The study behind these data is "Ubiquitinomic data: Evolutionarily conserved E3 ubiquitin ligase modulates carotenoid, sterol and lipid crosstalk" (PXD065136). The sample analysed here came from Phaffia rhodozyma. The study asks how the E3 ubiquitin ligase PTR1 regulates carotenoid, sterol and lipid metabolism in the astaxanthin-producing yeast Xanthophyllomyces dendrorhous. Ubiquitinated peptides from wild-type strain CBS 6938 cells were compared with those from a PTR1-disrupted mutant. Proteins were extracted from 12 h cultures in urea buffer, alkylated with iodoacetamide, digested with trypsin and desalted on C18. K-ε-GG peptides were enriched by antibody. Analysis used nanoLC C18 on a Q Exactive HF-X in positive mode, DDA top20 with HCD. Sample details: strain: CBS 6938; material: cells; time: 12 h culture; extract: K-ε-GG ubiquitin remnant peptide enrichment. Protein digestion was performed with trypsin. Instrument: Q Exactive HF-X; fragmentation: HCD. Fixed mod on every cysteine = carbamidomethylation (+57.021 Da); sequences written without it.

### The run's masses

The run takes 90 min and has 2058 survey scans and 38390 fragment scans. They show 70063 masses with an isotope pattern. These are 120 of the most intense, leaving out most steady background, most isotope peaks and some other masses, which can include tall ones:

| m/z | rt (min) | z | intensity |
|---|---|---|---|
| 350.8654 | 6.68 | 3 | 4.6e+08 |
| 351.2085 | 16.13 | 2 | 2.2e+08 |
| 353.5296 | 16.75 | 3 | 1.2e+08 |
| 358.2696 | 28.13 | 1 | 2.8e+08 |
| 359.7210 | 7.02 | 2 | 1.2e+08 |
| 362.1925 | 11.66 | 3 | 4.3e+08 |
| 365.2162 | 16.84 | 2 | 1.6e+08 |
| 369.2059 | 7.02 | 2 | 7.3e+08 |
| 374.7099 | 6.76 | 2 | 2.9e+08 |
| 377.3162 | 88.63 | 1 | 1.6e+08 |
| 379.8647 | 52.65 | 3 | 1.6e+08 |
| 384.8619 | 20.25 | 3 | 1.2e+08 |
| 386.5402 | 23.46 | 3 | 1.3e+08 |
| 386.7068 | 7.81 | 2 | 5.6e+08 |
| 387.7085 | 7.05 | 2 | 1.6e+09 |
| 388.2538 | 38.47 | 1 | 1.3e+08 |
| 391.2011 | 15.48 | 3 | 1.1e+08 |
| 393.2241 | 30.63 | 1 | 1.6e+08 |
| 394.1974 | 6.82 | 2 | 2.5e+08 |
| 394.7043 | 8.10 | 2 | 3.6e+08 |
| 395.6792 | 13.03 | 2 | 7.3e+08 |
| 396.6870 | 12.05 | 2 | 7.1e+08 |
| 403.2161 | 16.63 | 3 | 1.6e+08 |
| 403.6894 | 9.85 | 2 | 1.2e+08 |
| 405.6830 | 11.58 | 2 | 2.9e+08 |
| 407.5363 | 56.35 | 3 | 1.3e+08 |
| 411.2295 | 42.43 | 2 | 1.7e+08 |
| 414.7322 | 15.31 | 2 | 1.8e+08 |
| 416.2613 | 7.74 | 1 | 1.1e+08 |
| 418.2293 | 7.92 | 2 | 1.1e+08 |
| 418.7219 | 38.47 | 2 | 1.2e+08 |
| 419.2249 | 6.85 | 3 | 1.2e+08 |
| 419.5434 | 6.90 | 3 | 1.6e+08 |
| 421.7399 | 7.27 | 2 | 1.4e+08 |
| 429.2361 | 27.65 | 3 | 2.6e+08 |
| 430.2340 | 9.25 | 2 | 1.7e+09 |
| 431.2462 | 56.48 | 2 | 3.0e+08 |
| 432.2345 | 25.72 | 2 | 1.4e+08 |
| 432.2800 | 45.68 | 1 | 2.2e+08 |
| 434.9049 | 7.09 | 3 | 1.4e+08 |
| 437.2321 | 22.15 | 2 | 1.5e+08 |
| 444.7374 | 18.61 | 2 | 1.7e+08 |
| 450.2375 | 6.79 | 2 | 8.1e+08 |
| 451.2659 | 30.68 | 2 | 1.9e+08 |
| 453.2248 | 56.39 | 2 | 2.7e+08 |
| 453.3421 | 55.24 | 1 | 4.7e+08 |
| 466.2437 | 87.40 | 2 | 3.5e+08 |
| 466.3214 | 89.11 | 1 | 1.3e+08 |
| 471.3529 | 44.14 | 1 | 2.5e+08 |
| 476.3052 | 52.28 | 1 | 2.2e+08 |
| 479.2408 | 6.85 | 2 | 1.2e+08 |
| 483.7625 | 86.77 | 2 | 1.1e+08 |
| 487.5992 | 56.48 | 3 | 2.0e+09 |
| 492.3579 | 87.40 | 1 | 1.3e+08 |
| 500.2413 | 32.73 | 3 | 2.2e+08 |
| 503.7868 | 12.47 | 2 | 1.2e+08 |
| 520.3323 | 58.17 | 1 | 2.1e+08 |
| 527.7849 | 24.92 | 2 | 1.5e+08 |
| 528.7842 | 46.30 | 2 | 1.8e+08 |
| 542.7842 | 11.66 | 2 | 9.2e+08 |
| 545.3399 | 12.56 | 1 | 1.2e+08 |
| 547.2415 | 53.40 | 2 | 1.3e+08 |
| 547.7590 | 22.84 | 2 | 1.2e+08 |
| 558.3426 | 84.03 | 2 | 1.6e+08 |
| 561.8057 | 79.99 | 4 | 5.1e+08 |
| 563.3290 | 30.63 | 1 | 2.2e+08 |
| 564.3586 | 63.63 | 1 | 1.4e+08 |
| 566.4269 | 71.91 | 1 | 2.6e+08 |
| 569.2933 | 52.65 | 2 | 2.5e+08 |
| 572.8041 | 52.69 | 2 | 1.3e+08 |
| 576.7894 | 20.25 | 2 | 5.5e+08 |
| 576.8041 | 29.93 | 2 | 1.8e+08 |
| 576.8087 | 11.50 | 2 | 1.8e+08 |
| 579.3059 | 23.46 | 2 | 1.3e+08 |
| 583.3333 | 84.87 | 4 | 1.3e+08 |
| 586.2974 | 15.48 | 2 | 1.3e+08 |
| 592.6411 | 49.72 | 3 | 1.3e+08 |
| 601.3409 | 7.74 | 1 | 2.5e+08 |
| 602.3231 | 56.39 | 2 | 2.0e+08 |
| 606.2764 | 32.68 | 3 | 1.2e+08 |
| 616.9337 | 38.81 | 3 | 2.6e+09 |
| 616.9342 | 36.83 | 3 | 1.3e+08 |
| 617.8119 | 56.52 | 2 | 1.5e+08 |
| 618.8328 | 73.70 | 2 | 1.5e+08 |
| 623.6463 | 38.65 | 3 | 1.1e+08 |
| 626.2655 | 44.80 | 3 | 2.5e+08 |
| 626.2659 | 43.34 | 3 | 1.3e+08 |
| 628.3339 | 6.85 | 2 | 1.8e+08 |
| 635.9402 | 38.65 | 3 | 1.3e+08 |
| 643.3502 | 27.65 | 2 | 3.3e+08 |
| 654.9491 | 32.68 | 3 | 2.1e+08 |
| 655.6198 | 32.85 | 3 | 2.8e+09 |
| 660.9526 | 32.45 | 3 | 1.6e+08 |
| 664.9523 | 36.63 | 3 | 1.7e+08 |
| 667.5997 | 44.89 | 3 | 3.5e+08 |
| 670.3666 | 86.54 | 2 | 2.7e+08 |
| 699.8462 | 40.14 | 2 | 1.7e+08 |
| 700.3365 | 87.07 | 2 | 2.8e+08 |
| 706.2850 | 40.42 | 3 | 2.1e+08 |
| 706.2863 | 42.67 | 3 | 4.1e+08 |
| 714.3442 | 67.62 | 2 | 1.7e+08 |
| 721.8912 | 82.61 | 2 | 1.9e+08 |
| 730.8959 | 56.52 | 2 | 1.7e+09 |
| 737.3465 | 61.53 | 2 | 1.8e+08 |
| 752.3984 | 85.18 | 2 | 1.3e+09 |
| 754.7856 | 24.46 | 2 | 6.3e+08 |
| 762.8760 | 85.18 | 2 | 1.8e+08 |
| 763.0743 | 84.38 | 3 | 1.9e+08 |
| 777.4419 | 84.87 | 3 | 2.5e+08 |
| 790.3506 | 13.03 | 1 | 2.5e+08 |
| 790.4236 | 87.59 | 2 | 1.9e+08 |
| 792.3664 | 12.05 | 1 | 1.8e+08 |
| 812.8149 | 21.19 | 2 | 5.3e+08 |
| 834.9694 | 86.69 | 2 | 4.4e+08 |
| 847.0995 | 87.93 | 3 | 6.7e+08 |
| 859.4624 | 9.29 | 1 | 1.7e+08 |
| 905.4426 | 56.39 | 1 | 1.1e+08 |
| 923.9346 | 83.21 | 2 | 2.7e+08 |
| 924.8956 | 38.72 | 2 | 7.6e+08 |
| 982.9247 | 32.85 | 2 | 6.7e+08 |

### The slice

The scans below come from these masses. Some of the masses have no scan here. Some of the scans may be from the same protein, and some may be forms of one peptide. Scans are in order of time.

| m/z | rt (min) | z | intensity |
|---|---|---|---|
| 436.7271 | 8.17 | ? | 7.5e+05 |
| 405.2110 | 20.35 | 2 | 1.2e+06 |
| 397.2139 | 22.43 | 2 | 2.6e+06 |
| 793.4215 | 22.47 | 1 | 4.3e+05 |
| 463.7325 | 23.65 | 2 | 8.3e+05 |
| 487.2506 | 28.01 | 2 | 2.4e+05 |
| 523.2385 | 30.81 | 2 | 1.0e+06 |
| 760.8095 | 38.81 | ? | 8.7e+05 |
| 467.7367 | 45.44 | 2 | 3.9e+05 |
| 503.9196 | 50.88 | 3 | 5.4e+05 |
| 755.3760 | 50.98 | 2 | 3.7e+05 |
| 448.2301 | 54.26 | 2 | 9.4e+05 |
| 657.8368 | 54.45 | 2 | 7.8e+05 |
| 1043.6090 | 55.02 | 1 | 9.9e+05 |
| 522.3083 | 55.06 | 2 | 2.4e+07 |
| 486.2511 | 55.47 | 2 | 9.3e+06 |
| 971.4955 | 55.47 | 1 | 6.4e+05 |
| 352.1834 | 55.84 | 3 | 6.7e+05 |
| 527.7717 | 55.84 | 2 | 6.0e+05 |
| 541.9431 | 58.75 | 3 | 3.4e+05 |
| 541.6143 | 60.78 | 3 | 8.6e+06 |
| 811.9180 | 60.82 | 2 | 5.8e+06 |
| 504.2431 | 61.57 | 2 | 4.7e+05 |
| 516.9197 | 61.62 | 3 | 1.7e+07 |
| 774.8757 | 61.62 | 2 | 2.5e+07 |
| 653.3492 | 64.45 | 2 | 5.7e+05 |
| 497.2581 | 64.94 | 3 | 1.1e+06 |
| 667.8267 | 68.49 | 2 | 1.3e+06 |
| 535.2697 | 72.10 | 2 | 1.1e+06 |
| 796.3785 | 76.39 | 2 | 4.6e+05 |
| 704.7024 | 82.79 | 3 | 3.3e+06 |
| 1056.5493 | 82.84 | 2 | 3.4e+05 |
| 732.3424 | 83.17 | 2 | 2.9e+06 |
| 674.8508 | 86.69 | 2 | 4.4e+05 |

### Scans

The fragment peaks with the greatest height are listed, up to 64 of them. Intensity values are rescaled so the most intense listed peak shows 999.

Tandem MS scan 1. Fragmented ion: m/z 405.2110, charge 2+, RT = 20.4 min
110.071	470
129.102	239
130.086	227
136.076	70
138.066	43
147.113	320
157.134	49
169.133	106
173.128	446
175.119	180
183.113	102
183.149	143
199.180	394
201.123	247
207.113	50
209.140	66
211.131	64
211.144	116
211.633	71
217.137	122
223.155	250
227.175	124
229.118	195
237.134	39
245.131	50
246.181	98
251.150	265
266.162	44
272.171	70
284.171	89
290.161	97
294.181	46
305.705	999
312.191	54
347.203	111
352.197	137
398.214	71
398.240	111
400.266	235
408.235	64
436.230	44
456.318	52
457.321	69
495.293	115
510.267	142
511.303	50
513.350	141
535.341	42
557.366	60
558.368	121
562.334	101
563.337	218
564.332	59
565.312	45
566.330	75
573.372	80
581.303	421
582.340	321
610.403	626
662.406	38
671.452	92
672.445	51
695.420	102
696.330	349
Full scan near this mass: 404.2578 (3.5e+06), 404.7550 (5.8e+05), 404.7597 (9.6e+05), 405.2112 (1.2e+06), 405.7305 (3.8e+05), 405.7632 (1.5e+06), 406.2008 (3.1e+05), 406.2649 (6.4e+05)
Fragment ions: 175.119 = y_1 +R, 347.203 = y_3 +TA, 510.267 = y_4 +Y, 581.303 = y_5 +A, 696.330 = y_6 +D, 229.118 = b_2 +LD, 201.123 = a_2, 136.076 = imm(Y)
Peptide: LDAYTAR
Estimated confidence: near certain
Source protein: mitochondrial processing peptidase (A0A0F7SIP6, Phaffia rhodozyma)
Looks chimeric with: HITPLVK, 2+, precursor 404.26. Ions: 147.113 = y_1, 246.181 = y_2, 251.150 = b_2, 352.197 = b_3, 456.318 = y_4, 557.366 = y_5, 562.334 = b_5

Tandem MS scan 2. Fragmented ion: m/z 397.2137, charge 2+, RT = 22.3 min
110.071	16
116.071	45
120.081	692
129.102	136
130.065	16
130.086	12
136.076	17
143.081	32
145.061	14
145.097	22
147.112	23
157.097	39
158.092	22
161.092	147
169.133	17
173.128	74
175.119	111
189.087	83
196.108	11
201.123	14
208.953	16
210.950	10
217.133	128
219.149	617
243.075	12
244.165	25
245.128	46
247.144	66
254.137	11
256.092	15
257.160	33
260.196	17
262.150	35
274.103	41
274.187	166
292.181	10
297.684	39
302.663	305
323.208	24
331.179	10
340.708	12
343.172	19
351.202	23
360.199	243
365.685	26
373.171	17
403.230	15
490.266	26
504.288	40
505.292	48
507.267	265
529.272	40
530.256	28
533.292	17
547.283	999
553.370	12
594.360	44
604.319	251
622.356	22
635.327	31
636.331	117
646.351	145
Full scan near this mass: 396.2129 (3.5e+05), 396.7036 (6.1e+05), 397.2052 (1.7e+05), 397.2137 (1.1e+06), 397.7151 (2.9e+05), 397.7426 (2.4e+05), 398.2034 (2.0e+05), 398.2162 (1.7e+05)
Fragment ions: 175.119 = y_1 +R, 274.187 = y_2 +V, 403.230 = y_3 +E, 490.266 = y_4 +S, 547.283 = y_5 +G, 646.351 = y_6 +V, 247.144 = b_2 +FV, 158.092 = y_1-NH3, 257.160 = y_2-NH3, 529.272 = y_5-H2O, 530.256 = y_5-NH3, 219.149 = a_2, 129.102 = int VG-CO, 145.061 = int GS, 157.097 = int VG, 256.092 = int GSE-H2O, 274.103 = int GSE, 373.171 = int VGSE, 120.081 = imm(F)
Peptide: FVGSEVR
Estimated confidence: near certain
Source protein: mitochondrial processing peptidase (A0A0F7SIP6, Phaffia rhodozyma)

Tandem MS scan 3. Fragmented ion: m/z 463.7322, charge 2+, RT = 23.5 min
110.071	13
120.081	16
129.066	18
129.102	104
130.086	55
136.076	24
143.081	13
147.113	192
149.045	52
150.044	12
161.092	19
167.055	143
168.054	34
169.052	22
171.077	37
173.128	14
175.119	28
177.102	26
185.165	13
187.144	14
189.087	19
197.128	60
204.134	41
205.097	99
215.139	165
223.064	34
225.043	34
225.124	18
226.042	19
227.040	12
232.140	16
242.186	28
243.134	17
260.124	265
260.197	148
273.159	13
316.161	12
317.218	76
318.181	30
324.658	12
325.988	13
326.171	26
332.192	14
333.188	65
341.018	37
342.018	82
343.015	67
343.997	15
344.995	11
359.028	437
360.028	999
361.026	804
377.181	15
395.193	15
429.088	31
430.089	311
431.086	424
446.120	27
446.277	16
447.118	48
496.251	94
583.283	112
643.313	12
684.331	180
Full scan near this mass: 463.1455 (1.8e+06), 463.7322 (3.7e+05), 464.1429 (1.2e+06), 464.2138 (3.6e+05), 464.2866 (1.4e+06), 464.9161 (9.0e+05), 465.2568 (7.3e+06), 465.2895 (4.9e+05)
Fragment ions: 175.119 = y_1 +R, 232.140 = y_2 +G, 333.188 = y_3 +T, 496.251 = y_4 +Y, 583.283 = y_5 +S, 684.331 = y_6 +T, 243.134 = b_2 +EI, 316.161 = y_3-NH3, 225.124 = b_2-H2O, 326.171 = b_3-H2O, 215.139 = a_2, 136.076 = imm(Y)
Peptide: EITSYTGR
Estimated confidence: very likely
Source protein: mitochondrial processing peptidase (A0A0F7SIP6, Phaffia rhodozyma)

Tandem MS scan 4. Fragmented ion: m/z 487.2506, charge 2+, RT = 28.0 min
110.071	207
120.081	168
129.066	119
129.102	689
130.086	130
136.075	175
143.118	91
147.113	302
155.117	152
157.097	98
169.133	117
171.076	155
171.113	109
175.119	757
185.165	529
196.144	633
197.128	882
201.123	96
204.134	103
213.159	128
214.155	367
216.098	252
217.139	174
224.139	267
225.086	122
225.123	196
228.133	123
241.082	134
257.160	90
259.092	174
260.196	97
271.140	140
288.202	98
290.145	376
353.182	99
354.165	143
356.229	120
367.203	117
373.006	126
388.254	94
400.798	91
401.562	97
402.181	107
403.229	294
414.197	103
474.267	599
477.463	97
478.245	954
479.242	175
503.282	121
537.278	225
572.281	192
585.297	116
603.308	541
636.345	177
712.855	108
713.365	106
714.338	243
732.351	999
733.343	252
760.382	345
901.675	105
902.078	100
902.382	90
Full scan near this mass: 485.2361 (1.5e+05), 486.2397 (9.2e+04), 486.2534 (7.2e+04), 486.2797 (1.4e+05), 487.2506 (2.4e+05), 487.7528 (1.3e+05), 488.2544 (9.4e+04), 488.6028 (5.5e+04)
Fragment ions: 175.119 = y_1 +R, 290.145 = y_2 +D, 403.229 = y_3 +I, 474.267 = y_4 +A, 603.308 = y_5 +E, 732.351 = y_6 +E, 585.297 = y_5-H2O, 714.338 = y_6-H2O, 224.139 = b_2-H2O, 225.123 = b_2-NH3, 353.182 = b_3-H2O, 354.165 = b_3-NH3, 214.155 = a_2, 478.245 = prec-H2O^2
Peptide: QIEEAIDR
Estimated confidence: near certain
Source protein: mitochondrial processing peptidase (A0A0F7SIP6, Phaffia rhodozyma)

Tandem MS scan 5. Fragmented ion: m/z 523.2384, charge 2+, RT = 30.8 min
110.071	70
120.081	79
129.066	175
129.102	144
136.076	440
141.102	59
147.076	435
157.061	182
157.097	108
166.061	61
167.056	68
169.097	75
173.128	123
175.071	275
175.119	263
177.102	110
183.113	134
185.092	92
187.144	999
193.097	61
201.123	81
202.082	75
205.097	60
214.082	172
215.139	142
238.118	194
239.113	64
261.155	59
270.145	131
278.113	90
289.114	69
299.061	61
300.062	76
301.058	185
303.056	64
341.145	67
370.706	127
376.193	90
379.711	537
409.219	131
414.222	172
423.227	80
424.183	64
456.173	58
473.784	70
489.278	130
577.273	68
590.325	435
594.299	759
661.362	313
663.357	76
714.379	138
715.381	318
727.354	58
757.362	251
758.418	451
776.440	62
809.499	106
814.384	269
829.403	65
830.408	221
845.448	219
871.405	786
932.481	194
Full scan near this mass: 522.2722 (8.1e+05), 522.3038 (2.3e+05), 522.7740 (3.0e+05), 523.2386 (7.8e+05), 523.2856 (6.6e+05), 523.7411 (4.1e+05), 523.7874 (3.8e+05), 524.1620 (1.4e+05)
Fragment ions: 175.119 = y_1 +R, 409.219 = y_3 +SF, 594.299 = y_5 +AN, 757.362 = y_6 +Y, 814.384 = y_7 +G, 871.405 = y_8 +G, 175.071 = b_2 +SS, 289.114 = b_4 +GG, 577.273 = y_5-NH3, 157.061 = b_2-H2O, 214.082 = b_3-H2O, 147.076 = a_2, 202.082 = int SGG, 278.113 = int GGY, 120.081 = imm(F), 136.076 = imm(Y)
Peptide: SSGGYANSFR
Estimated confidence: near certain
Source protein: mitochondrial processing peptidase (A0A0F7SIP6, Phaffia rhodozyma)

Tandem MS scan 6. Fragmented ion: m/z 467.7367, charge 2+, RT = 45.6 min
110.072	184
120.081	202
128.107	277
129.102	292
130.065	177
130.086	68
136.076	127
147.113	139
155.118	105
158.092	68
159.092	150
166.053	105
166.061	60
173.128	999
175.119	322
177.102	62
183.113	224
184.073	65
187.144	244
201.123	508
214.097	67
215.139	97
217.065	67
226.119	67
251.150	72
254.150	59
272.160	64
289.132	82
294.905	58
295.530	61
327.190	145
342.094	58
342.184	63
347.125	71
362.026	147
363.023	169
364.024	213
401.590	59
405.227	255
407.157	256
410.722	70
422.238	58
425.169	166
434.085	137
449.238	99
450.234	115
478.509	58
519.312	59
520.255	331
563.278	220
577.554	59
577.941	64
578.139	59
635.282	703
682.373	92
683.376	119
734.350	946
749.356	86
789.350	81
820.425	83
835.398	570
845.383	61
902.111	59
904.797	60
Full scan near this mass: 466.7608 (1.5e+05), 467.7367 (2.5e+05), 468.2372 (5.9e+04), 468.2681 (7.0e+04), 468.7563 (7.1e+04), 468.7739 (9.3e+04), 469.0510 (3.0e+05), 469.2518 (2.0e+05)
Fragment ions: 175.119 = y_1 +R, 405.227 = y_3 +VM, 520.255 = y_4 +D, 635.282 = y_5 +D, 734.350 = y_6 +V, 835.398 = y_7 +T, 201.123 = b_2 +VT, 158.092 = y_1-NH3, 289.132 = y_2-NH3, 183.113 = b_2-H2O, 173.128 = a_2
Peptide: VTVDDVMR
Estimated confidence: near certain
Source protein: mitochondrial processing peptidase (A0A0F7SIP6, Phaffia rhodozyma)

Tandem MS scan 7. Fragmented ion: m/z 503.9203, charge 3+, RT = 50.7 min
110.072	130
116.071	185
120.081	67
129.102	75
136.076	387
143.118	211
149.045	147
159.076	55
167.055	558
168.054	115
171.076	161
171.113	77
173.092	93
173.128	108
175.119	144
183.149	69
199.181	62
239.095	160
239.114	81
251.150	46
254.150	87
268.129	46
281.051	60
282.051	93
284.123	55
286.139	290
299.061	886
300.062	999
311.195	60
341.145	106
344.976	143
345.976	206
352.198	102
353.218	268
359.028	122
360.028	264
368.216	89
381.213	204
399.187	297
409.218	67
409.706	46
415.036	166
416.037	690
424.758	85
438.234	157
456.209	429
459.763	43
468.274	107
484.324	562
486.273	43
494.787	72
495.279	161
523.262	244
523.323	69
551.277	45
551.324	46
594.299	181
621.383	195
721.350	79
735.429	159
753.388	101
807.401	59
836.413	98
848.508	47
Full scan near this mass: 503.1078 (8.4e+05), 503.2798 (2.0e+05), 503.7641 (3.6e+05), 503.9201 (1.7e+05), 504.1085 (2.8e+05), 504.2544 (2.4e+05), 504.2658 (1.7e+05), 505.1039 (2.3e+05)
Relative to scan 5, the neutral mass is about 464.28 Da heavier. Recurring here: that scan's y_1, y_3 and y_5. Moved by the same mass: scan 5's b_4 to 753.388 (b_8 here).
Fragment ions: 175.119 = y_1 +R, 409.218 = y_3 +SF, 523.262 = y_4 +N, 594.299 = y_5 +A, 239.114 = b_2 +TH, 352.198 = b_3 +I, 753.388 = b_8, 399.187 = y_7-NH3^2, 110.072 = imm(H), 120.081 = imm(F), 136.076 = imm(Y)
Peptide: THILSSGGYANSFR
Estimated confidence: very likely
Source protein: mitochondrial processing peptidase (A0A0F7SIP6, Phaffia rhodozyma)

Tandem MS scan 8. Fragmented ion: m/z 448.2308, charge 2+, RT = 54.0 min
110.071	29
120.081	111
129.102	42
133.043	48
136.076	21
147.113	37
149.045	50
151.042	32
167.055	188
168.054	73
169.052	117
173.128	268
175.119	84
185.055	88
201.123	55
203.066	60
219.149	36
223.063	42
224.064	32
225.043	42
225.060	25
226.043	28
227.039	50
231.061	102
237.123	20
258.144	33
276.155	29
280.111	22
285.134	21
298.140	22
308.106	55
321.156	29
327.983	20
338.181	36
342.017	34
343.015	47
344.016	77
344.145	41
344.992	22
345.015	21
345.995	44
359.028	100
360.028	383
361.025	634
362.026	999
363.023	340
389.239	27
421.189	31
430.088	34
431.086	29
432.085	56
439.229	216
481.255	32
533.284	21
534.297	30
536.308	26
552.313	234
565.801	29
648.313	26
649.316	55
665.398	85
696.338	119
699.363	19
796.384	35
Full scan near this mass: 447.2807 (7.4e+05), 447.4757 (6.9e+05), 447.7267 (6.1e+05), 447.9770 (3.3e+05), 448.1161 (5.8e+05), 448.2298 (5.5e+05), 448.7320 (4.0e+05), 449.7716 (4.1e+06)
Fragment ions: 175.119 = y_1 +R, 338.181 = y_2 +Y, 439.229 = y_3 +T, 552.313 = y_4 +L, 665.398 = y_5 +L, 231.061 = b_2 +DD, 344.145 = b_3 +L, 321.156 = y_2-NH3, 203.066 = a_2, 136.076 = imm(Y)
Peptide: DDLLTYR
Estimated confidence: near certain
Source protein: mitochondrial processing peptidase (A0A0F7SIP6, Phaffia rhodozyma)

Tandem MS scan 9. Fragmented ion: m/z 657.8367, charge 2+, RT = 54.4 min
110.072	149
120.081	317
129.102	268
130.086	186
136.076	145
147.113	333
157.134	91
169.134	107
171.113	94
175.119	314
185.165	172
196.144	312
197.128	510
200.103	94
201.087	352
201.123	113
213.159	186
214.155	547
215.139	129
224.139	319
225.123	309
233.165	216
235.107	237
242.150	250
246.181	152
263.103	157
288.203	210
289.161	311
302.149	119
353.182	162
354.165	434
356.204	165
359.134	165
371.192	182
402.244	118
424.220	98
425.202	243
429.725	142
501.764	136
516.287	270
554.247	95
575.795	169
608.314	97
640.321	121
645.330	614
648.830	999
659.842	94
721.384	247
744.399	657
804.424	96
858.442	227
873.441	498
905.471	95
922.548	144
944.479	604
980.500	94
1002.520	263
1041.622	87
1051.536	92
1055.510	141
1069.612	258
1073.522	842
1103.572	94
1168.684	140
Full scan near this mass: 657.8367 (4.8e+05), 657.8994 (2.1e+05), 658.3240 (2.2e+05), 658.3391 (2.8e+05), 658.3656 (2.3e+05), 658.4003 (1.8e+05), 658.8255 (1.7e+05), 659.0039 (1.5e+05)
Fragment ions: 175.119 = y_1 +R, 289.161 = y_3 +GG, 402.244 = y_4 +I, 516.287 = y_5 +N, 645.330 = y_6 +E, 744.399 = y_7 +V, 873.441 = y_8 +E, 944.479 = y_9 +A, 1073.522 = y_10 +E, 242.150 = b_2 +QL, 371.192 = b_3 +E, 1055.510 = y_10-H2O, 224.139 = b_2-H2O, 225.123 = b_2-NH3, 353.182 = b_3-H2O, 354.165 = b_3-NH3, 424.220 = b_4-H2O, 425.202 = b_4-NH3, 554.247 = b_5-NH3, 214.155 = a_2, 648.830 = prec-H2O^2, 171.113 = int IG, 201.087 = int EA
Peptide: QLEAEVENIGGR
Estimated confidence: near certain
Source protein: mitochondrial processing peptidase (A0A0F7SIP6, Phaffia rhodozyma)
Looks chimeric with: LVTPTSTNVDLR, 2+, precursor 658.37. Ions: 213.159 = b_2, 288.203 = y_2, 804.424 = y_7, 905.471 = y_8, 1002.520 = y_9, 1103.572 = y_10

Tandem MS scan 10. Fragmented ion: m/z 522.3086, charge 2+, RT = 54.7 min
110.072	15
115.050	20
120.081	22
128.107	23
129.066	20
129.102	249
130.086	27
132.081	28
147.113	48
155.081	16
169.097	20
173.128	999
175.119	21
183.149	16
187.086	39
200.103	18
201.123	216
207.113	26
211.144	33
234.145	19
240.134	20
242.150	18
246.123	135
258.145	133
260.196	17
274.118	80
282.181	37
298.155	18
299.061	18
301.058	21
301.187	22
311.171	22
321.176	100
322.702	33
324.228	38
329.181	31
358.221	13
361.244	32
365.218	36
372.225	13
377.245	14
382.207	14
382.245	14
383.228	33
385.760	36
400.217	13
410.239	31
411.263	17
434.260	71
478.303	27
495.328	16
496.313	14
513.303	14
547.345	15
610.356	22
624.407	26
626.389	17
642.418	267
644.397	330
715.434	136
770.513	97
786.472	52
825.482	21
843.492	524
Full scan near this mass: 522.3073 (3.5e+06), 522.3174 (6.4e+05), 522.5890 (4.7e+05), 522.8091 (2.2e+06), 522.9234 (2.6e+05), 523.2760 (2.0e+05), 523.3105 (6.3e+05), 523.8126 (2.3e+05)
Fragment ions: 147.113 = y_1 +K, 234.145 = y_2 +S, 321.176 = y_3 +S, 434.260 = y_4 +L, 547.345 = y_5 +L, 644.397 = y_6 +P, 322.702 = y_6^2, 715.434 = y_7 +A, 358.221 = y_7^2, 786.472 = y_8 +A, 843.492 = y_9 +G, 201.123 = b_2 +SL, 258.145 = b_3 +G, 329.181 = b_4 +A, 400.217 = b_5 +A, 610.356 = b_7 +PL, 129.102 = y_1-H2O, 130.086 = y_1-NH3, 626.389 = y_6-H2O, 825.482 = y_9-H2O, 240.134 = b_3-H2O, 311.171 = b_4-H2O, 382.207 = b_5-H2O, 173.128 = a_2, 301.187 = a_4, 372.225 = a_5, 513.303 = prec-H2O^2, 129.066 = int GA, 169.097 = int AP, 183.149 = int PL-CO, 200.103 = int GAA, 211.144 = int PL, 242.150 = int LGA, 282.181 = int APL, 324.228 = int PLL, 411.263 = int PLLS
Peptide: SLGAAPLLSSK
Estimated confidence: near certain
Source protein: mitochondrial processing peptidase (A0A0F7SIP6, Phaffia rhodozyma)

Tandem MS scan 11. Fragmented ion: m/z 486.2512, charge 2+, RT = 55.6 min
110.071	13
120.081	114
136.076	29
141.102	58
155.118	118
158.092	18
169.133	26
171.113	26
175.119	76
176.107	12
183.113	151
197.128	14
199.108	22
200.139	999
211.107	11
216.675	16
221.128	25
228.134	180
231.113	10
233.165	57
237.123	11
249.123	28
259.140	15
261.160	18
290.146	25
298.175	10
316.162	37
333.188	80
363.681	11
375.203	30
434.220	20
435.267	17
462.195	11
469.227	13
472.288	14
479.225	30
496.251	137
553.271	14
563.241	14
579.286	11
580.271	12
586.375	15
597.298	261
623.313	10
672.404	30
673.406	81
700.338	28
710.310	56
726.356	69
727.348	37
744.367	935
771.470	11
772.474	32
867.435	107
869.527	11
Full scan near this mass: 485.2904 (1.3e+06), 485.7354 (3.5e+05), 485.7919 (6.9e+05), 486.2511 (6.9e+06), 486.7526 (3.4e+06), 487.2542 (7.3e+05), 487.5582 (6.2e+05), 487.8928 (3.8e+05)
Fragment ions: 175.119 = y_1 +R, 333.188 = y_3 +GT, 496.251 = y_4 +Y, 597.298 = y_5 +T, 744.367 = y_6 +F, 228.134 = b_2 +NI, 375.203 = b_3 +F, 158.092 = y_1-NH3, 259.140 = y_2-NH3, 316.162 = y_3-NH3, 479.225 = y_4-NH3, 579.286 = y_5-H2O, 580.271 = y_5-NH3, 290.146 = y_5-H2O^2, 726.356 = y_6-H2O, 363.681 = y_6-H2O^2, 211.107 = b_2-NH3, 200.139 = a_2, 221.128 = int FT-CO, 231.113 = int FT-H2O, 233.165 = int IF-CO, 249.123 = int FT, 261.160 = int IF, 120.081 = imm(F), 136.076 = imm(Y)
Peptide: NIFTYGTR
Estimated confidence: near certain
Source protein: mitochondrial processing peptidase (A0A0F7SIP6, Phaffia rhodozyma)
Looks chimeric with: TPVSLLSPR, 2+, precursor 485.29. Ions: 199.108 = b_2, 298.175 = b_3, 472.288 = y_4, 672.404 = y_6, 771.470 = y_7

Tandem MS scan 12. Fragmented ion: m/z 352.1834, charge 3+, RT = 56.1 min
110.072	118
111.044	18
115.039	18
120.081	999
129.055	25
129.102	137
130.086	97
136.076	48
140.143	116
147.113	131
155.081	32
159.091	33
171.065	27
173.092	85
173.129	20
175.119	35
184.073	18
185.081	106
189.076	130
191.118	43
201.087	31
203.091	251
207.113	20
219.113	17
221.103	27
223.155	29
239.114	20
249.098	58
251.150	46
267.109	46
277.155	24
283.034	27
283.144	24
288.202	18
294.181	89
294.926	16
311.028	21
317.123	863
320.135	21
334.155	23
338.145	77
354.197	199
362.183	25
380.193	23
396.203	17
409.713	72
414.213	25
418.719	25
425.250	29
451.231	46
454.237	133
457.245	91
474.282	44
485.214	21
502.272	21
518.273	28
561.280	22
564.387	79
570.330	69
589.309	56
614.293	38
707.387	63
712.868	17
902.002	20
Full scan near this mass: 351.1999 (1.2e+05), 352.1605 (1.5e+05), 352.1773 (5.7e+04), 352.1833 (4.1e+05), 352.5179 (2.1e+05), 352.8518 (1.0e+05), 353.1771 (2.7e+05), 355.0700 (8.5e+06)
Fragment ions: 147.113 = y_1 +K, 294.181 = y_2 +F, 457.245 = y_3 +Y, 570.330 = y_4 +L, 707.387 = y_5 +H, 354.197 = y_5^2, 418.719 = y_6^2 +E, 454.237 = y_7^2 +A, 219.113 = b_2 +FA, 485.214 = b_4 +EH, 129.102 = y_1-H2O, 130.086 = y_1-NH3, 277.155 = y_2-NH3, 409.713 = y_6-H2O^2, 191.118 = a_2, 173.092 = int AE-CO, 201.087 = int AE, 223.155 = int HL-CO, 239.114 = int EH-CO, 249.098 = int EH-H2O, 251.150 = int HL, 267.109 = int EH, 320.135 = int AEH-H2O, 338.145 = int AEH, 362.183 = int EHL-H2O, 380.193 = int EHL, 414.213 = int HLY, 451.231 = int AEHL, 561.280 = int HLYF, 110.072 = imm(H), 120.081 = imm(F), 136.076 = imm(Y)
Peptide: FAEHLYFK
Estimated confidence: near certain
Source protein: mitochondrial processing peptidase (A0A0F7SIP6, Phaffia rhodozyma)

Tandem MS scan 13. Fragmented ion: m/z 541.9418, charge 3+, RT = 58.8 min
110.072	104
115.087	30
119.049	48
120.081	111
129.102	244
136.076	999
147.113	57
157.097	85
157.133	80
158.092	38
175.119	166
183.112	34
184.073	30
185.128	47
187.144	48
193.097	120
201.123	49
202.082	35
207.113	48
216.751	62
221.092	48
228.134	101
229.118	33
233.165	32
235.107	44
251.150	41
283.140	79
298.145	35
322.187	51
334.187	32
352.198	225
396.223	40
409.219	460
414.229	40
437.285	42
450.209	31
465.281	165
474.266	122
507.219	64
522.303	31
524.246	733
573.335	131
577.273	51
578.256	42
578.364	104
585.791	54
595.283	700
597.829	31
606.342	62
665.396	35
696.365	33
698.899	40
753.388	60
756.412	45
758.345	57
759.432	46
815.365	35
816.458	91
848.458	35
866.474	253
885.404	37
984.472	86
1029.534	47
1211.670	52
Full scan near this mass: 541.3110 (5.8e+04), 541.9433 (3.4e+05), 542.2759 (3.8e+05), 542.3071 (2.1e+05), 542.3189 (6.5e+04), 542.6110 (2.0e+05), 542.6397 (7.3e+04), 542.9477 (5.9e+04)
Fragment ions: 175.119 = y_1 +R, 322.187 = y_2 +F, 409.219 = y_3 +S, 524.246 = y_4 +N[Deamidated], 595.283 = y_5 +A, 298.145 = y_5^2, 758.345 = y_6 +Y, 815.365 = y_7 +G, 352.198 = b_3 +LTH, 465.281 = b_4 +I, 578.364 = b_5 +L, 665.396 = b_6 +S, 866.474 = b_9 +SGG, 1029.534 = b_10 +Y, 158.092 = y_1-NH3, 507.219 = y_4-NH3, 577.273 = y_5-H2O, 578.256 = y_5-NH3, 334.187 = b_3-H2O, 396.223 = b_8-H2O^2, 848.458 = b_9-H2O, 187.144 = a_2, 437.285 = a_4, 183.112 = int LS-H2O, 184.073 = int SGG-H2O, 193.097 = int GY-CO, 201.123 = int LS, 202.082 = int SGG, 207.113 = int YA-CO, 221.092 = int GY, 235.107 = int YA, 251.150 = int HI, 110.072 = imm(H), 120.081 = imm(F), 136.076 = imm(Y)
Peptide: LTHILSSGGYAN[Deamidated]SFR
Estimated confidence: near certain
Source protein: mitochondrial processing peptidase (A0A0F7SIP6, Phaffia rhodozyma)

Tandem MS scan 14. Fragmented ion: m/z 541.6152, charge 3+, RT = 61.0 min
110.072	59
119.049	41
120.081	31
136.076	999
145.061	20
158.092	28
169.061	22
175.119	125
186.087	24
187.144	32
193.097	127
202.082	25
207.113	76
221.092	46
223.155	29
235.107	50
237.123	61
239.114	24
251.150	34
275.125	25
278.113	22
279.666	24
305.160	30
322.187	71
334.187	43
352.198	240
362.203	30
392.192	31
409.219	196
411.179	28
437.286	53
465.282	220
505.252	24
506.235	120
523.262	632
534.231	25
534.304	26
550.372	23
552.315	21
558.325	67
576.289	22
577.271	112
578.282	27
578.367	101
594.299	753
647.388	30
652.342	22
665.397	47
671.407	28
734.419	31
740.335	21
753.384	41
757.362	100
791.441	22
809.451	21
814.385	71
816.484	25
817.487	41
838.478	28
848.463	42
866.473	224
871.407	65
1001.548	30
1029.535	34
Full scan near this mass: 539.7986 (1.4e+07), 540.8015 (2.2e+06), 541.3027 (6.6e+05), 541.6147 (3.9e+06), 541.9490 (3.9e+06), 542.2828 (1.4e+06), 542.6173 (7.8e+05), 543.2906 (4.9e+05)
Relative to scan 13, this peptide measures about 0.98 Da lighter. Recurring here: scan 13's b_4, b_5, b_6, b_9, b_10, y_1, y_2 and y_3. Moved by the same mass: that scan's y_4 to 523.262, y_5 to 594.299, y_6 to 757.362, y_7 to 814.385.
Fragment ions: 175.119 = y_1 +R, 322.187 = y_2 +F, 409.219 = y_3 +S, 523.262 = y_4 +N, 594.299 = y_5 +A, 757.362 = y_6 +Y, 814.385 = y_7 +G, 871.407 = y_8 +G, 352.198 = b_3 +LTH, 465.282 = b_4 +I, 578.367 = b_5 +L, 665.397 = b_6 +S, 809.451 = b_8 +SG, 866.473 = b_9 +G, 1029.535 = b_10 +Y, 158.092 = y_1-NH3, 305.160 = y_2-NH3, 392.192 = y_3-NH3, 505.252 = y_4-H2O, 506.235 = y_4-NH3, 576.289 = y_5-H2O, 577.271 = y_5-NH3, 740.335 = y_6-NH3, 334.187 = b_3-H2O, 647.388 = b_6-H2O, 734.419 = b_7-H2O, 791.441 = b_8-H2O, 848.463 = b_9-H2O, 187.144 = a_2, 437.286 = a_4, 550.372 = a_5, 838.478 = a_9, 145.061 = int SG, 186.087 = int AN, 193.097 = int GY-CO, 202.082 = int NS, 207.113 = int YA-CO, 221.092 = int GY, 223.155 = int HI-CO, 235.107 = int YA, 239.114 = int TH, 251.150 = int HI, 278.113 = int GGY, 110.072 = imm(H), 120.081 = imm(F), 136.076 = imm(Y)
Peptide: LTHILSSGGYANSFR
Estimated confidence: near certain
Source protein: mitochondrial processing peptidase (A0A0F7SIP6, Phaffia rhodozyma)

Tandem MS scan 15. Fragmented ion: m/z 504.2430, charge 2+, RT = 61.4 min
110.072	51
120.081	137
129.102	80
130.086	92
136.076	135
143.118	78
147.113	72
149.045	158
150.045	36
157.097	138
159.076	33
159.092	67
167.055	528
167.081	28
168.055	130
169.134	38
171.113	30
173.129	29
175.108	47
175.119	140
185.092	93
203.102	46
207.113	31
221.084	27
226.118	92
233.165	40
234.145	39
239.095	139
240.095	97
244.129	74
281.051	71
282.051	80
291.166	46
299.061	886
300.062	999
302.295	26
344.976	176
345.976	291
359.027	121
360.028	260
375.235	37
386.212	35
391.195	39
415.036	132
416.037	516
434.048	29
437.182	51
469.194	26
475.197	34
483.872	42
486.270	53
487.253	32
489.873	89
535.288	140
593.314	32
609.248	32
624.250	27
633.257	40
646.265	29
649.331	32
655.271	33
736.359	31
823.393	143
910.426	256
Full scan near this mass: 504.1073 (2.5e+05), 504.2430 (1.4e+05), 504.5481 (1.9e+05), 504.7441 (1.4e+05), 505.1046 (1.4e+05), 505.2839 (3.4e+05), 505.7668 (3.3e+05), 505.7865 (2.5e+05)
Fragment ions: 147.113 = y_1 +K, 234.145 = y_2 +S, 291.166 = y_3 +G, 535.288 = y_5 +PF, 649.331 = y_6 +N, 736.359 = y_7 +S, 823.393 = y_8 +S, 910.426 = y_9 +S, 185.092 = b_2 +PS, 129.102 = y_1-H2O, 130.086 = y_1-NH3, 167.081 = b_2-H2O, 157.097 = a_2, 244.129 = a_3, 120.081 = imm(F)
Peptide: PSSSNPFGSK
Estimated confidence: near certain
Source protein: mitochondrial processing peptidase (A0A0F7SIP6, Phaffia rhodozyma)

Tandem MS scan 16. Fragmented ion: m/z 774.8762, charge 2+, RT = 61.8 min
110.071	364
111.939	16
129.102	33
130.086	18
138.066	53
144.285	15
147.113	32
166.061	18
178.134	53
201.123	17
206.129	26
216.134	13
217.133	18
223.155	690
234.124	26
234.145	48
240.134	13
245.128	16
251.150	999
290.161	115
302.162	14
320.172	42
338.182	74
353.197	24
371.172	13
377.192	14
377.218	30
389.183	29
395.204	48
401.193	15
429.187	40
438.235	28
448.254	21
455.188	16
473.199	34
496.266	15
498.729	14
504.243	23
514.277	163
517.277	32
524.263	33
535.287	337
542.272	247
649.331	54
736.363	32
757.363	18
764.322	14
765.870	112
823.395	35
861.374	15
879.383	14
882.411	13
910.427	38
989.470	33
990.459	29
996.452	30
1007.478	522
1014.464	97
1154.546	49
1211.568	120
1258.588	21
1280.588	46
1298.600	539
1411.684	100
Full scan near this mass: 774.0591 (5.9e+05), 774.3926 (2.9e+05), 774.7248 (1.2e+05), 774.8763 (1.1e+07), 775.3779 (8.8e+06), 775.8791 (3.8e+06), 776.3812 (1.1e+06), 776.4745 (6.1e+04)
Compared with scan 15, the neutral mass is about 541.27 Da heavier. The peaks in common include scan 15's y_1, y_2, y_5, y_6, y_7, y_8 and y_9.
Fragment ions: 147.113 = y_1 +K, 234.145 = y_2 +S, 438.235 = y_4 +FG, 535.287 = y_5 +P, 649.331 = y_6 +N, 736.363 = y_7 +S, 823.395 = y_8 +S, 910.427 = y_9 +S, 1007.478 = y_10 +P, 504.243 = y_10^2, 1154.546 = y_11 +F, 1211.568 = y_12 +G, 1298.600 = y_13 +S, 1411.684 = y_14 +L, 251.150 = b_2 +HL, 338.182 = b_3 +S, 395.204 = b_4 +G, 542.272 = b_5 +F, 1014.464 = b_10, 1258.588 = b_12 +PF, 129.102 = y_1-H2O, 130.086 = y_1-NH3, 216.134 = y_2-H2O, 517.277 = y_5-H2O, 989.470 = y_10-H2O, 990.459 = y_10-NH3, 1280.588 = y_13-H2O, 320.172 = b_3-H2O, 377.192 = b_4-H2O, 524.263 = b_5-H2O, 882.411 = b_9-H2O, 996.452 = b_10-H2O, 498.729 = b_10-H2O^2, 223.155 = a_2, 514.277 = a_5, 765.870 = prec-H2O^2, 201.123 = int LS, 217.133 = int FP-CO, 245.128 = int FP, 389.183 = int SGFP, 473.199 = int PSSSN, 110.071 = imm(H)
Peptide: HLSGFPSSSNPFGSK
Estimated confidence: near certain
Source protein: mitochondrial processing peptidase (A0A0F7SIP6, Phaffia rhodozyma)

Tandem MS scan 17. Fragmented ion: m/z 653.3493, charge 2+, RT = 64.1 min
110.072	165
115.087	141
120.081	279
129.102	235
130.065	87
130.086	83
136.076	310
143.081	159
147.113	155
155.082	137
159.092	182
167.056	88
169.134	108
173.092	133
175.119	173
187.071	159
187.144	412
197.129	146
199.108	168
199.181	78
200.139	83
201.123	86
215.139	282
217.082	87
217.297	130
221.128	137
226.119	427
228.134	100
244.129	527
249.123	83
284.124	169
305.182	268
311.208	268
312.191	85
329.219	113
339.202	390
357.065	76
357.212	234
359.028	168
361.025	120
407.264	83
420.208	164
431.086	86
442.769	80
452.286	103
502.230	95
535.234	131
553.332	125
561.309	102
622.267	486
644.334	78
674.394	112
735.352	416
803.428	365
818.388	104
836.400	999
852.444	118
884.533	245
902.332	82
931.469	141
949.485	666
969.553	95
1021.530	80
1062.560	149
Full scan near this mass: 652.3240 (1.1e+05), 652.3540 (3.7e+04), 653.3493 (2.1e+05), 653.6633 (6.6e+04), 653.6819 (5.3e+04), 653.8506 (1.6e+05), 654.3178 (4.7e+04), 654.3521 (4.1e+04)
Fragment ions: 147.113 = y_1 +K, 305.182 = y_3 +GT, 420.208 = y_4 +D, 535.234 = y_5 +D, 622.267 = y_6 +S, 735.352 = y_7 +L, 836.400 = y_8 +T, 949.485 = y_9 +L, 1062.560 = y_10 +L, 143.081 = b_2 +AA, 244.129 = b_3 +T, 357.212 = b_4 +L, 129.102 = y_1-H2O, 130.086 = y_1-NH3, 818.388 = y_8-H2O, 931.469 = y_9-H2O, 226.119 = b_3-H2O, 339.202 = b_4-H2O, 452.286 = b_5-H2O, 553.332 = b_6-H2O, 115.087 = a_2, 329.219 = a_4, 155.082 = int AT-H2O, 173.092 = int AT, 187.144 = int TL-CO, 197.129 = int TL-H2O, 201.123 = int LS, 215.139 = int TL
Peptide: AATLLTLSDDGTK
Estimated confidence: near certain
Source protein: mitochondrial processing peptidase (A0A0F7SIP6, Phaffia rhodozyma)

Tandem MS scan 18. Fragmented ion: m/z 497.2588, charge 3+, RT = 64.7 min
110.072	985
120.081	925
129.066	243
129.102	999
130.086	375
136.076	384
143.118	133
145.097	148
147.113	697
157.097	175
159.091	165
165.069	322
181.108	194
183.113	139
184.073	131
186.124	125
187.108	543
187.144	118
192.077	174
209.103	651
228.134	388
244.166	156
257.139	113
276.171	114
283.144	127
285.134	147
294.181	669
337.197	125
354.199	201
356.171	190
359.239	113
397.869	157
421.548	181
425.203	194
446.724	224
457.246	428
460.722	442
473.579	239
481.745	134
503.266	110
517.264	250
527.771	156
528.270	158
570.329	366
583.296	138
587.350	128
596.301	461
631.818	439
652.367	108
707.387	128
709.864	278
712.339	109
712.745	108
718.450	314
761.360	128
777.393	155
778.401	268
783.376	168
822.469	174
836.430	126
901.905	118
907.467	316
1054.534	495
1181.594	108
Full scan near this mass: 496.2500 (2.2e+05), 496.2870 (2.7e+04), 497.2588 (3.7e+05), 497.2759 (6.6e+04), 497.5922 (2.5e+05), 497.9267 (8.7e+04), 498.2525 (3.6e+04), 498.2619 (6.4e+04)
Compared with scan 12, this peptide measures about 435.23 Da heavier. Recurring here: that scan's y_1, y_2, y_3, y_4, y_5 and y_5^2.
Fragment ions: 147.113 = y_1 +K, 294.181 = y_2 +F, 457.246 = y_3 +Y, 570.329 = y_4 +L, 707.387 = y_5 +H, 354.199 = y_5^2, 836.430 = y_6 +E, 907.467 = y_7 +A, 1054.534 = y_8 +F, 527.771 = y_8^2, 596.301 = y_9^2 +H, 631.818 = y_10^2 +A, 421.548 = y_10^3, 709.864 = y_12^2 +GV, 473.579 = y_12^3, 129.066 = b_2 +AG, 228.134 = b_3 +V, 583.296 = b_6 +AHF, 783.376 = b_8 +AE, 460.722 = b_9^2 +H, 517.264 = b_10^2 +L, 129.102 = y_1-H2O, 130.086 = y_1-NH3, 276.171 = y_2-H2O, 157.097 = int GV, 181.108 = int AH-CO, 209.103 = int AH, 257.139 = int HF-CO, 285.134 = int HF, 356.171 = int AHF, 110.072 = imm(H), 120.081 = imm(F), 136.076 = imm(Y), 528.270 = y_8^2+i
Peptide: AGVAHFAEHLYFK
Estimated confidence: near certain
Source protein: mitochondrial processing peptidase (A0A0F7SIP6, Phaffia rhodozyma)

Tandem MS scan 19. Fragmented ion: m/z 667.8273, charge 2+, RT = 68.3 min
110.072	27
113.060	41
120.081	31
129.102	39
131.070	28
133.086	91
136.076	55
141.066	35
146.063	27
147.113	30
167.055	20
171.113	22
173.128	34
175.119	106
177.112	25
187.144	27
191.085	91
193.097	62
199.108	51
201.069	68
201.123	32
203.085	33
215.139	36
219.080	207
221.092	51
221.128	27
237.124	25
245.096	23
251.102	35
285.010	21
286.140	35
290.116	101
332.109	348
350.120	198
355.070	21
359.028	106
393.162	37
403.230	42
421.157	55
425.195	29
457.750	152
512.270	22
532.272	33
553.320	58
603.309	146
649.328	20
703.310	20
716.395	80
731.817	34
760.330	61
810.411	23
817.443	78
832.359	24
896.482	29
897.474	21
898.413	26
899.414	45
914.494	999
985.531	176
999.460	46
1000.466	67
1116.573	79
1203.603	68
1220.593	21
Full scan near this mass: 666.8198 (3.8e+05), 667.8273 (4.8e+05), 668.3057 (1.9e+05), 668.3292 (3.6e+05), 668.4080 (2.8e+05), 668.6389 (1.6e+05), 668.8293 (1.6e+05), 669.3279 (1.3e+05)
Fragment ions: 175.119 = y_1 +R, 403.230 = y_3 +VE, 532.272 = y_4 +E, 603.309 = y_5 +A, 716.395 = y_6 +I, 817.443 = y_7 +T, 914.494 = y_8 +P, 457.750 = y_8^2, 985.531 = y_9 +A, 1116.573 = y_10 +M, 1203.603 = y_11 +S, 219.080 = b_2 +MS, 350.120 = b_3 +M, 421.157 = b_4 +A, 896.482 = y_8-H2O, 897.474 = y_8-NH3, 201.069 = b_2-H2O, 332.109 = b_3-H2O, 191.085 = a_2, 393.162 = a_4, 171.113 = int PT-CO, 187.144 = int TI-CO, 199.108 = int PT, 203.085 = int MA, 215.139 = int TI, 290.116 = int SMA, 512.270 = int PTIAE
Peptide: MSMAPTIAEVER
Estimated confidence: near certain
Source protein: mitochondrial processing peptidase (A0A0F7SIP6, Phaffia rhodozyma)

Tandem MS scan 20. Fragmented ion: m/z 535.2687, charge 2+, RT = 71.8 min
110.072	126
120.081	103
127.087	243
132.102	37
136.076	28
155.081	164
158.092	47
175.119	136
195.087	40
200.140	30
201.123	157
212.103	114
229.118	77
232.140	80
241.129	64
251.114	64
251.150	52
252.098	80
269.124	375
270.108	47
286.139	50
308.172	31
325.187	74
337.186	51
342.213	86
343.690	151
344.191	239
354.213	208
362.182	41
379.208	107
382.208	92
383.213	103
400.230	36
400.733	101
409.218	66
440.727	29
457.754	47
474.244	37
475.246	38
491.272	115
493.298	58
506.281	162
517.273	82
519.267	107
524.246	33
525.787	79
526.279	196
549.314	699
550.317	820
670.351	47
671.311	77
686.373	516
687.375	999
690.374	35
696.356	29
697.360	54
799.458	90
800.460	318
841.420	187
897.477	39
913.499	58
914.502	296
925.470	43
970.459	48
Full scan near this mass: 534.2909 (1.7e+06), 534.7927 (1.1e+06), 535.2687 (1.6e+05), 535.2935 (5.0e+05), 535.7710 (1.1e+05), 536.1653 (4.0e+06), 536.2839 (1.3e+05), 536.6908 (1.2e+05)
Fragment ions: 175.119 = y_1 +R, 409.218 = y_3 +YA, 524.246 = y_4 +D, 671.311 = y_5 +F, 841.420 = y_7 +GL, 970.459 = y_8 +E, 229.118 = b_2 +VE, 286.139 = b_3 +G, 158.092 = y_1-NH3, 201.123 = a_2, 120.081 = imm(F), 136.076 = imm(Y)
Peptide: VEGLFDYAR
Estimated confidence: very likely
Source protein: mitochondrial processing peptidase (A0A0F7SIP6, Phaffia rhodozyma)

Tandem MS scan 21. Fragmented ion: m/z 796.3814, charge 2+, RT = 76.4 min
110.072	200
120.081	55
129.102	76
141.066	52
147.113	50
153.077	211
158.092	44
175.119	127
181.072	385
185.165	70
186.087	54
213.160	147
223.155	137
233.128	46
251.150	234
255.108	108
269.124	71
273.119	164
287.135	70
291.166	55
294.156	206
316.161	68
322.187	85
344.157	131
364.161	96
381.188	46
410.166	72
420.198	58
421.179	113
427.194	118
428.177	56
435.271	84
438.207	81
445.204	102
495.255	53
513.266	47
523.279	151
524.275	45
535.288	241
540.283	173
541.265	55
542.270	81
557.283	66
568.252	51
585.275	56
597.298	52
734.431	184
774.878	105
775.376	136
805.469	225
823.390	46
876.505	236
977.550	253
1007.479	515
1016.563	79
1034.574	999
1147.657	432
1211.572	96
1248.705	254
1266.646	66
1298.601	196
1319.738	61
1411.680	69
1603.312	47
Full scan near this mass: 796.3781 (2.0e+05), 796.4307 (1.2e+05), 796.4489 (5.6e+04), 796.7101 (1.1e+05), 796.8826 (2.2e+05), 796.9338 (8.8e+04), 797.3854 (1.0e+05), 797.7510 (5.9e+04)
Against scan 16, the neutral mass is about 43.01 Da heavier. Shared peaks include that scan's y_1, y_5, y_8, y_10, y_12, y_13 and y_14. Moved by the same mass: that scan's b_2 to 294.156, b_3 to 381.188, b_4 to 438.207, b_5 to 585.275.
Fragment ions: 147.113 = y_1 +K, 291.166 = y_3 +GS, 535.288 = y_5 +PF, 823.390 = y_8 +SSN, 1007.479 = y_10 +PS, 1211.572 = y_12 +GF, 1298.601 = y_13 +S, 1411.680 = y_14 +L, 181.072 = b_1 +[Carbamyl]-H, 294.156 = b_2 +L, 381.188 = b_3 +S, 438.207 = b_4 +G, 585.275 = b_5 +F, 129.102 = y_1-H2O, 420.198 = b_4-H2O, 153.077 = a_1, 557.283 = a_5, 110.072 = imm(H), 120.081 = imm(F)
Peptide: [Carbamyl]-HLSGFPSSSNPFGSK
Estimated confidence: very likely
Source protein: mitochondrial processing peptidase (A0A0F7SIP6, Phaffia rhodozyma)

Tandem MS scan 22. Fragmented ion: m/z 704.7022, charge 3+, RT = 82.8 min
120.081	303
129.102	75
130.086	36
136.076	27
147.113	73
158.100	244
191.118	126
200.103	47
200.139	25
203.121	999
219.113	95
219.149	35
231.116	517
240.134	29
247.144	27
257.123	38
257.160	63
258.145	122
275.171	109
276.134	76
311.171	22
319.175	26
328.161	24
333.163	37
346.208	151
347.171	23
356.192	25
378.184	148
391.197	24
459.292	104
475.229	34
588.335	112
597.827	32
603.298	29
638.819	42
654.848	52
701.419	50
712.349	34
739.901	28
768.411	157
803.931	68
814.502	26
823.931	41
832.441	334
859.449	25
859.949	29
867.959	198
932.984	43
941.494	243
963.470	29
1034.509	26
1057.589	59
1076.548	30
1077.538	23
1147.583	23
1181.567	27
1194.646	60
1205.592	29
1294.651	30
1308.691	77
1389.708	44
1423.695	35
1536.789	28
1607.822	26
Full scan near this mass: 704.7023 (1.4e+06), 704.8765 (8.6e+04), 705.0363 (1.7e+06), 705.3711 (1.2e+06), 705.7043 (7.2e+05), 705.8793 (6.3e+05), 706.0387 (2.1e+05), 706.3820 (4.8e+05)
Fragment ions: 147.113 = y_1 +K, 275.171 = y_2 +Q, 346.208 = y_3 +A, 459.292 = y_4 +L, 588.335 = y_5 +E, 701.419 = y_6 +I, 814.502 = y_7 +L, 1057.589 = y_9 +DQ, 1194.646 = y_10 +H, 597.827 = y_10^2, 1308.691 = y_11 +N, 654.848 = y_11^2, 739.901 = y_13^2 +AV, 768.411 = y_14^2 +G, 803.931 = y_15^2 +A, 832.441 = y_16^2 +G, 867.959 = y_17^2 +A, 941.494 = y_18^2 +F, 231.116 = b_2 +MV, 378.184 = b_3 +F, 129.102 = y_1-H2O, 130.086 = y_1-NH3, 257.160 = y_2-H2O, 258.145 = y_2-NH3, 823.931 = y_16-NH3^2, 859.449 = y_17-NH3^2, 932.984 = y_18-NH3^2, 203.121 = a_2, 191.118 = int FA-CO, 200.103 = int AQ, 219.113 = int FA, 219.149 = int VF-CO, 247.144 = int VF, 257.123 = int AGAG, 276.134 = int FAG, 347.171 = int FAGA, 120.081 = imm(F), 859.949 = y_17-NH3^2+i
Peptide: MVFAGAGAVNHDQLIELAQK
Estimated confidence: near certain
Source protein: mitochondrial processing peptidase (A0A0F7SIP6, Phaffia rhodozyma)

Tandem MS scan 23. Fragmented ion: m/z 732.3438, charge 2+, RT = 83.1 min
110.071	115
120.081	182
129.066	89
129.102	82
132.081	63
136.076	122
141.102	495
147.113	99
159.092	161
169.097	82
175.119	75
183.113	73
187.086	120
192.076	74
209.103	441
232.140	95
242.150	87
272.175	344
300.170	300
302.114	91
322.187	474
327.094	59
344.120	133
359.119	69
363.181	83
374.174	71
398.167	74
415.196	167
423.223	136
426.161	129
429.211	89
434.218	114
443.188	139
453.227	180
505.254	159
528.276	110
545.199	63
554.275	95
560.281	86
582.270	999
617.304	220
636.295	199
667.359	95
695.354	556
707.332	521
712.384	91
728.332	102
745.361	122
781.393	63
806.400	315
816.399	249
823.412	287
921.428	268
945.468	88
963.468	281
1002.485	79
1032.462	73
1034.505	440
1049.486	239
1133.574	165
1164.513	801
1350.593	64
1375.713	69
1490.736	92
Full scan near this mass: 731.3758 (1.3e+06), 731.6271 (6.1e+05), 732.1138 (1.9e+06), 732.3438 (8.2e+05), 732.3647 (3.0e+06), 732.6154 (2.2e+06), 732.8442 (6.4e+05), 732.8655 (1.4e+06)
Fragment ions: 175.119 = y_1 +R, 232.140 = y_2 +G, 363.181 = y_3 +M, 434.218 = y_4 +A, 505.254 = y_5 +A, 636.295 = y_6 +M, 707.332 = y_7 +A, 806.400 = y_8 +V, 921.428 = y_9 +D, 1049.486 = y_10 +Q, 1164.513 = y_11 +D, 1350.593 = y_12 +W, 300.170 = b_2 +IW, 415.196 = b_3 +D, 1032.462 = y_10-NH3, 272.175 = a_2, 359.119 = int DQD, 545.199 = int WDQD, 159.092 = imm(W)
Peptide: IWDQDVAMAAMGR
Estimated confidence: near certain
Source protein: mitochondrial processing peptidase (A0A0F7SIP6, Phaffia rhodozyma)

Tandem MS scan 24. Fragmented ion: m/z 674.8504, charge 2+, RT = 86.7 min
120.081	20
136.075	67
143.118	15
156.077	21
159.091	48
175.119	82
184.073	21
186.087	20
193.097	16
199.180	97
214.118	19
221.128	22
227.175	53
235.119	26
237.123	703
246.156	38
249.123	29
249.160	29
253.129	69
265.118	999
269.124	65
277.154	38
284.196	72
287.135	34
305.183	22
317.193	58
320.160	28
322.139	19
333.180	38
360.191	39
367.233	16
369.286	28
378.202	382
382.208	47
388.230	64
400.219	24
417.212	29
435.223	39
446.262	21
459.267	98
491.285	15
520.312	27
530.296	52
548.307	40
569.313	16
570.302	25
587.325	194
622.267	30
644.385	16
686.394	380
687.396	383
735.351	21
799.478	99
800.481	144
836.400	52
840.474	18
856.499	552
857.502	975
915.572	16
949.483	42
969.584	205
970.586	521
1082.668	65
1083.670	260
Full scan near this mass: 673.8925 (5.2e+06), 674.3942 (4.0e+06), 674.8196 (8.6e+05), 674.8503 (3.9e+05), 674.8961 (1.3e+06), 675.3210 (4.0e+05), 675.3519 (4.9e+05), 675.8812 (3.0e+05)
Fragment ions: 305.183 = y_3 +GTK, 622.267 = y_6 +SDD, 735.351 = y_7 +L, 836.400 = y_8 +T, 949.483 = y_9 +L, 186.087 = b_2 +[Carbamyl]-AA, 287.135 = b_3 +T, 400.219 = b_4 +L, 269.124 = b_3-H2O, 382.208 = b_4-H2O
Peptide: [Carbamyl]-AATLLTLSDDGTK
Estimated confidence: long shot
Source protein: mitochondrial processing peptidase (A0A0F7SIP6, Phaffia rhodozyma), if the peptide is right

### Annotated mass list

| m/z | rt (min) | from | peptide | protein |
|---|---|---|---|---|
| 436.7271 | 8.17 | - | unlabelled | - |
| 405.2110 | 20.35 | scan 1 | LDAYTAR | mitochondrial processing peptidase (A0A0F7SIP6) |
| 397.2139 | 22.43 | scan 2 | FVGSEVR | mitochondrial processing peptidase (A0A0F7SIP6) |
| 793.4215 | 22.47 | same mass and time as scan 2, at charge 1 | FVGSEVR | mitochondrial processing peptidase (A0A0F7SIP6) |
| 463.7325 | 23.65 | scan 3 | EITSYTGR | mitochondrial processing peptidase (A0A0F7SIP6) |
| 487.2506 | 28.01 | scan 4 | QIEEAIDR | mitochondrial processing peptidase (A0A0F7SIP6) |
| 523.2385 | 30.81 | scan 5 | SSGGYANSFR | mitochondrial processing peptidase (A0A0F7SIP6) |
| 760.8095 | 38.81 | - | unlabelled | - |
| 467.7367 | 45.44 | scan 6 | VTVDDVMR | mitochondrial processing peptidase (A0A0F7SIP6) |
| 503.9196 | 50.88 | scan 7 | THILSSGGYANSFR | mitochondrial processing peptidase (A0A0F7SIP6) |
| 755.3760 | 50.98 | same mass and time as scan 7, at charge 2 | THILSSGGYANSFR | mitochondrial processing peptidase (A0A0F7SIP6) |
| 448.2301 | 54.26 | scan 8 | DDLLTYR | mitochondrial processing peptidase (A0A0F7SIP6) |
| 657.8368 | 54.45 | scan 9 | QLEAEVENIGGR | mitochondrial processing peptidase (A0A0F7SIP6) |
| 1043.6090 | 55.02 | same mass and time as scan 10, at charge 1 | SLGAAPLLSSK | mitochondrial processing peptidase (A0A0F7SIP6) |
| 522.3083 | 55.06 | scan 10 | SLGAAPLLSSK | mitochondrial processing peptidase (A0A0F7SIP6) |
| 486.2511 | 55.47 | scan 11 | NIFTYGTR | mitochondrial processing peptidase (A0A0F7SIP6) |
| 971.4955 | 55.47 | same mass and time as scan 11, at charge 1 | NIFTYGTR | mitochondrial processing peptidase (A0A0F7SIP6) |
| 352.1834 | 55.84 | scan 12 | FAEHLYFK | mitochondrial processing peptidase (A0A0F7SIP6) |
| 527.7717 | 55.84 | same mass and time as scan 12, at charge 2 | FAEHLYFK | mitochondrial processing peptidase (A0A0F7SIP6) |
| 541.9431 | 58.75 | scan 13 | LTHILSSGGYAN[Deamidated]SFR | mitochondrial processing peptidase (A0A0F7SIP6) |
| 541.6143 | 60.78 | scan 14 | LTHILSSGGYANSFR | mitochondrial processing peptidase (A0A0F7SIP6) |
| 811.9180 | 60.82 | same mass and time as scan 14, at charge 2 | LTHILSSGGYANSFR | mitochondrial processing peptidase (A0A0F7SIP6) |
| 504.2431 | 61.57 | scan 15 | PSSSNPFGSK | mitochondrial processing peptidase (A0A0F7SIP6) |
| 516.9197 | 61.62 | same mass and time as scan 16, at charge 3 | HLSGFPSSSNPFGSK | mitochondrial processing peptidase (A0A0F7SIP6) |
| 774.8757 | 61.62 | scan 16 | HLSGFPSSSNPFGSK | mitochondrial processing peptidase (A0A0F7SIP6) |
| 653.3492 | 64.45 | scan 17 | AATLLTLSDDGTK | mitochondrial processing peptidase (A0A0F7SIP6) |
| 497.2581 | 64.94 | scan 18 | AGVAHFAEHLYFK | mitochondrial processing peptidase (A0A0F7SIP6) |
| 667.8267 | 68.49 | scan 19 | MSMAPTIAEVER | mitochondrial processing peptidase (A0A0F7SIP6) |
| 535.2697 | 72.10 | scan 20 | VEGLFDYAR | mitochondrial processing peptidase (A0A0F7SIP6) |
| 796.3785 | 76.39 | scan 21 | [Carbamyl]-HLSGFPSSSNPFGSK | mitochondrial processing peptidase (A0A0F7SIP6) |
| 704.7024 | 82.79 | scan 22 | MVFAGAGAVNHDQLIELAQK | mitochondrial processing peptidase (A0A0F7SIP6) |
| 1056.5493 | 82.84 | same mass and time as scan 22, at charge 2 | MVFAGAGAVNHDQLIELAQK | mitochondrial processing peptidase (A0A0F7SIP6) |
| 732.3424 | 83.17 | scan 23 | IWDQDVAMAAMGR | mitochondrial processing peptidase (A0A0F7SIP6) |
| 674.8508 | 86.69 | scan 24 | [Carbamyl]-AATLLTLSDDGTK (only a guess) | mitochondrial processing peptidase (A0A0F7SIP6), if the peptide is right |

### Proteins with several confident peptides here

- Scans 1, 2, 3, 4, 5, 6, 7, 8, 9, 10, 11, 12, 13, 14, 15, 16, 17, 18, 19, 20, 21, 22 and 23: 21 peptides of mitochondrial processing peptidase (A0A0F7SIP6, Phaffia rhodozyma). These scans cover residues 68-80, 89-115, 195-201, 210-244, 251-257, 298-323, 361-372, 379-391, 400-407, 412-427 and 433-454 of its 464 residues. Scan 24 may belong here too.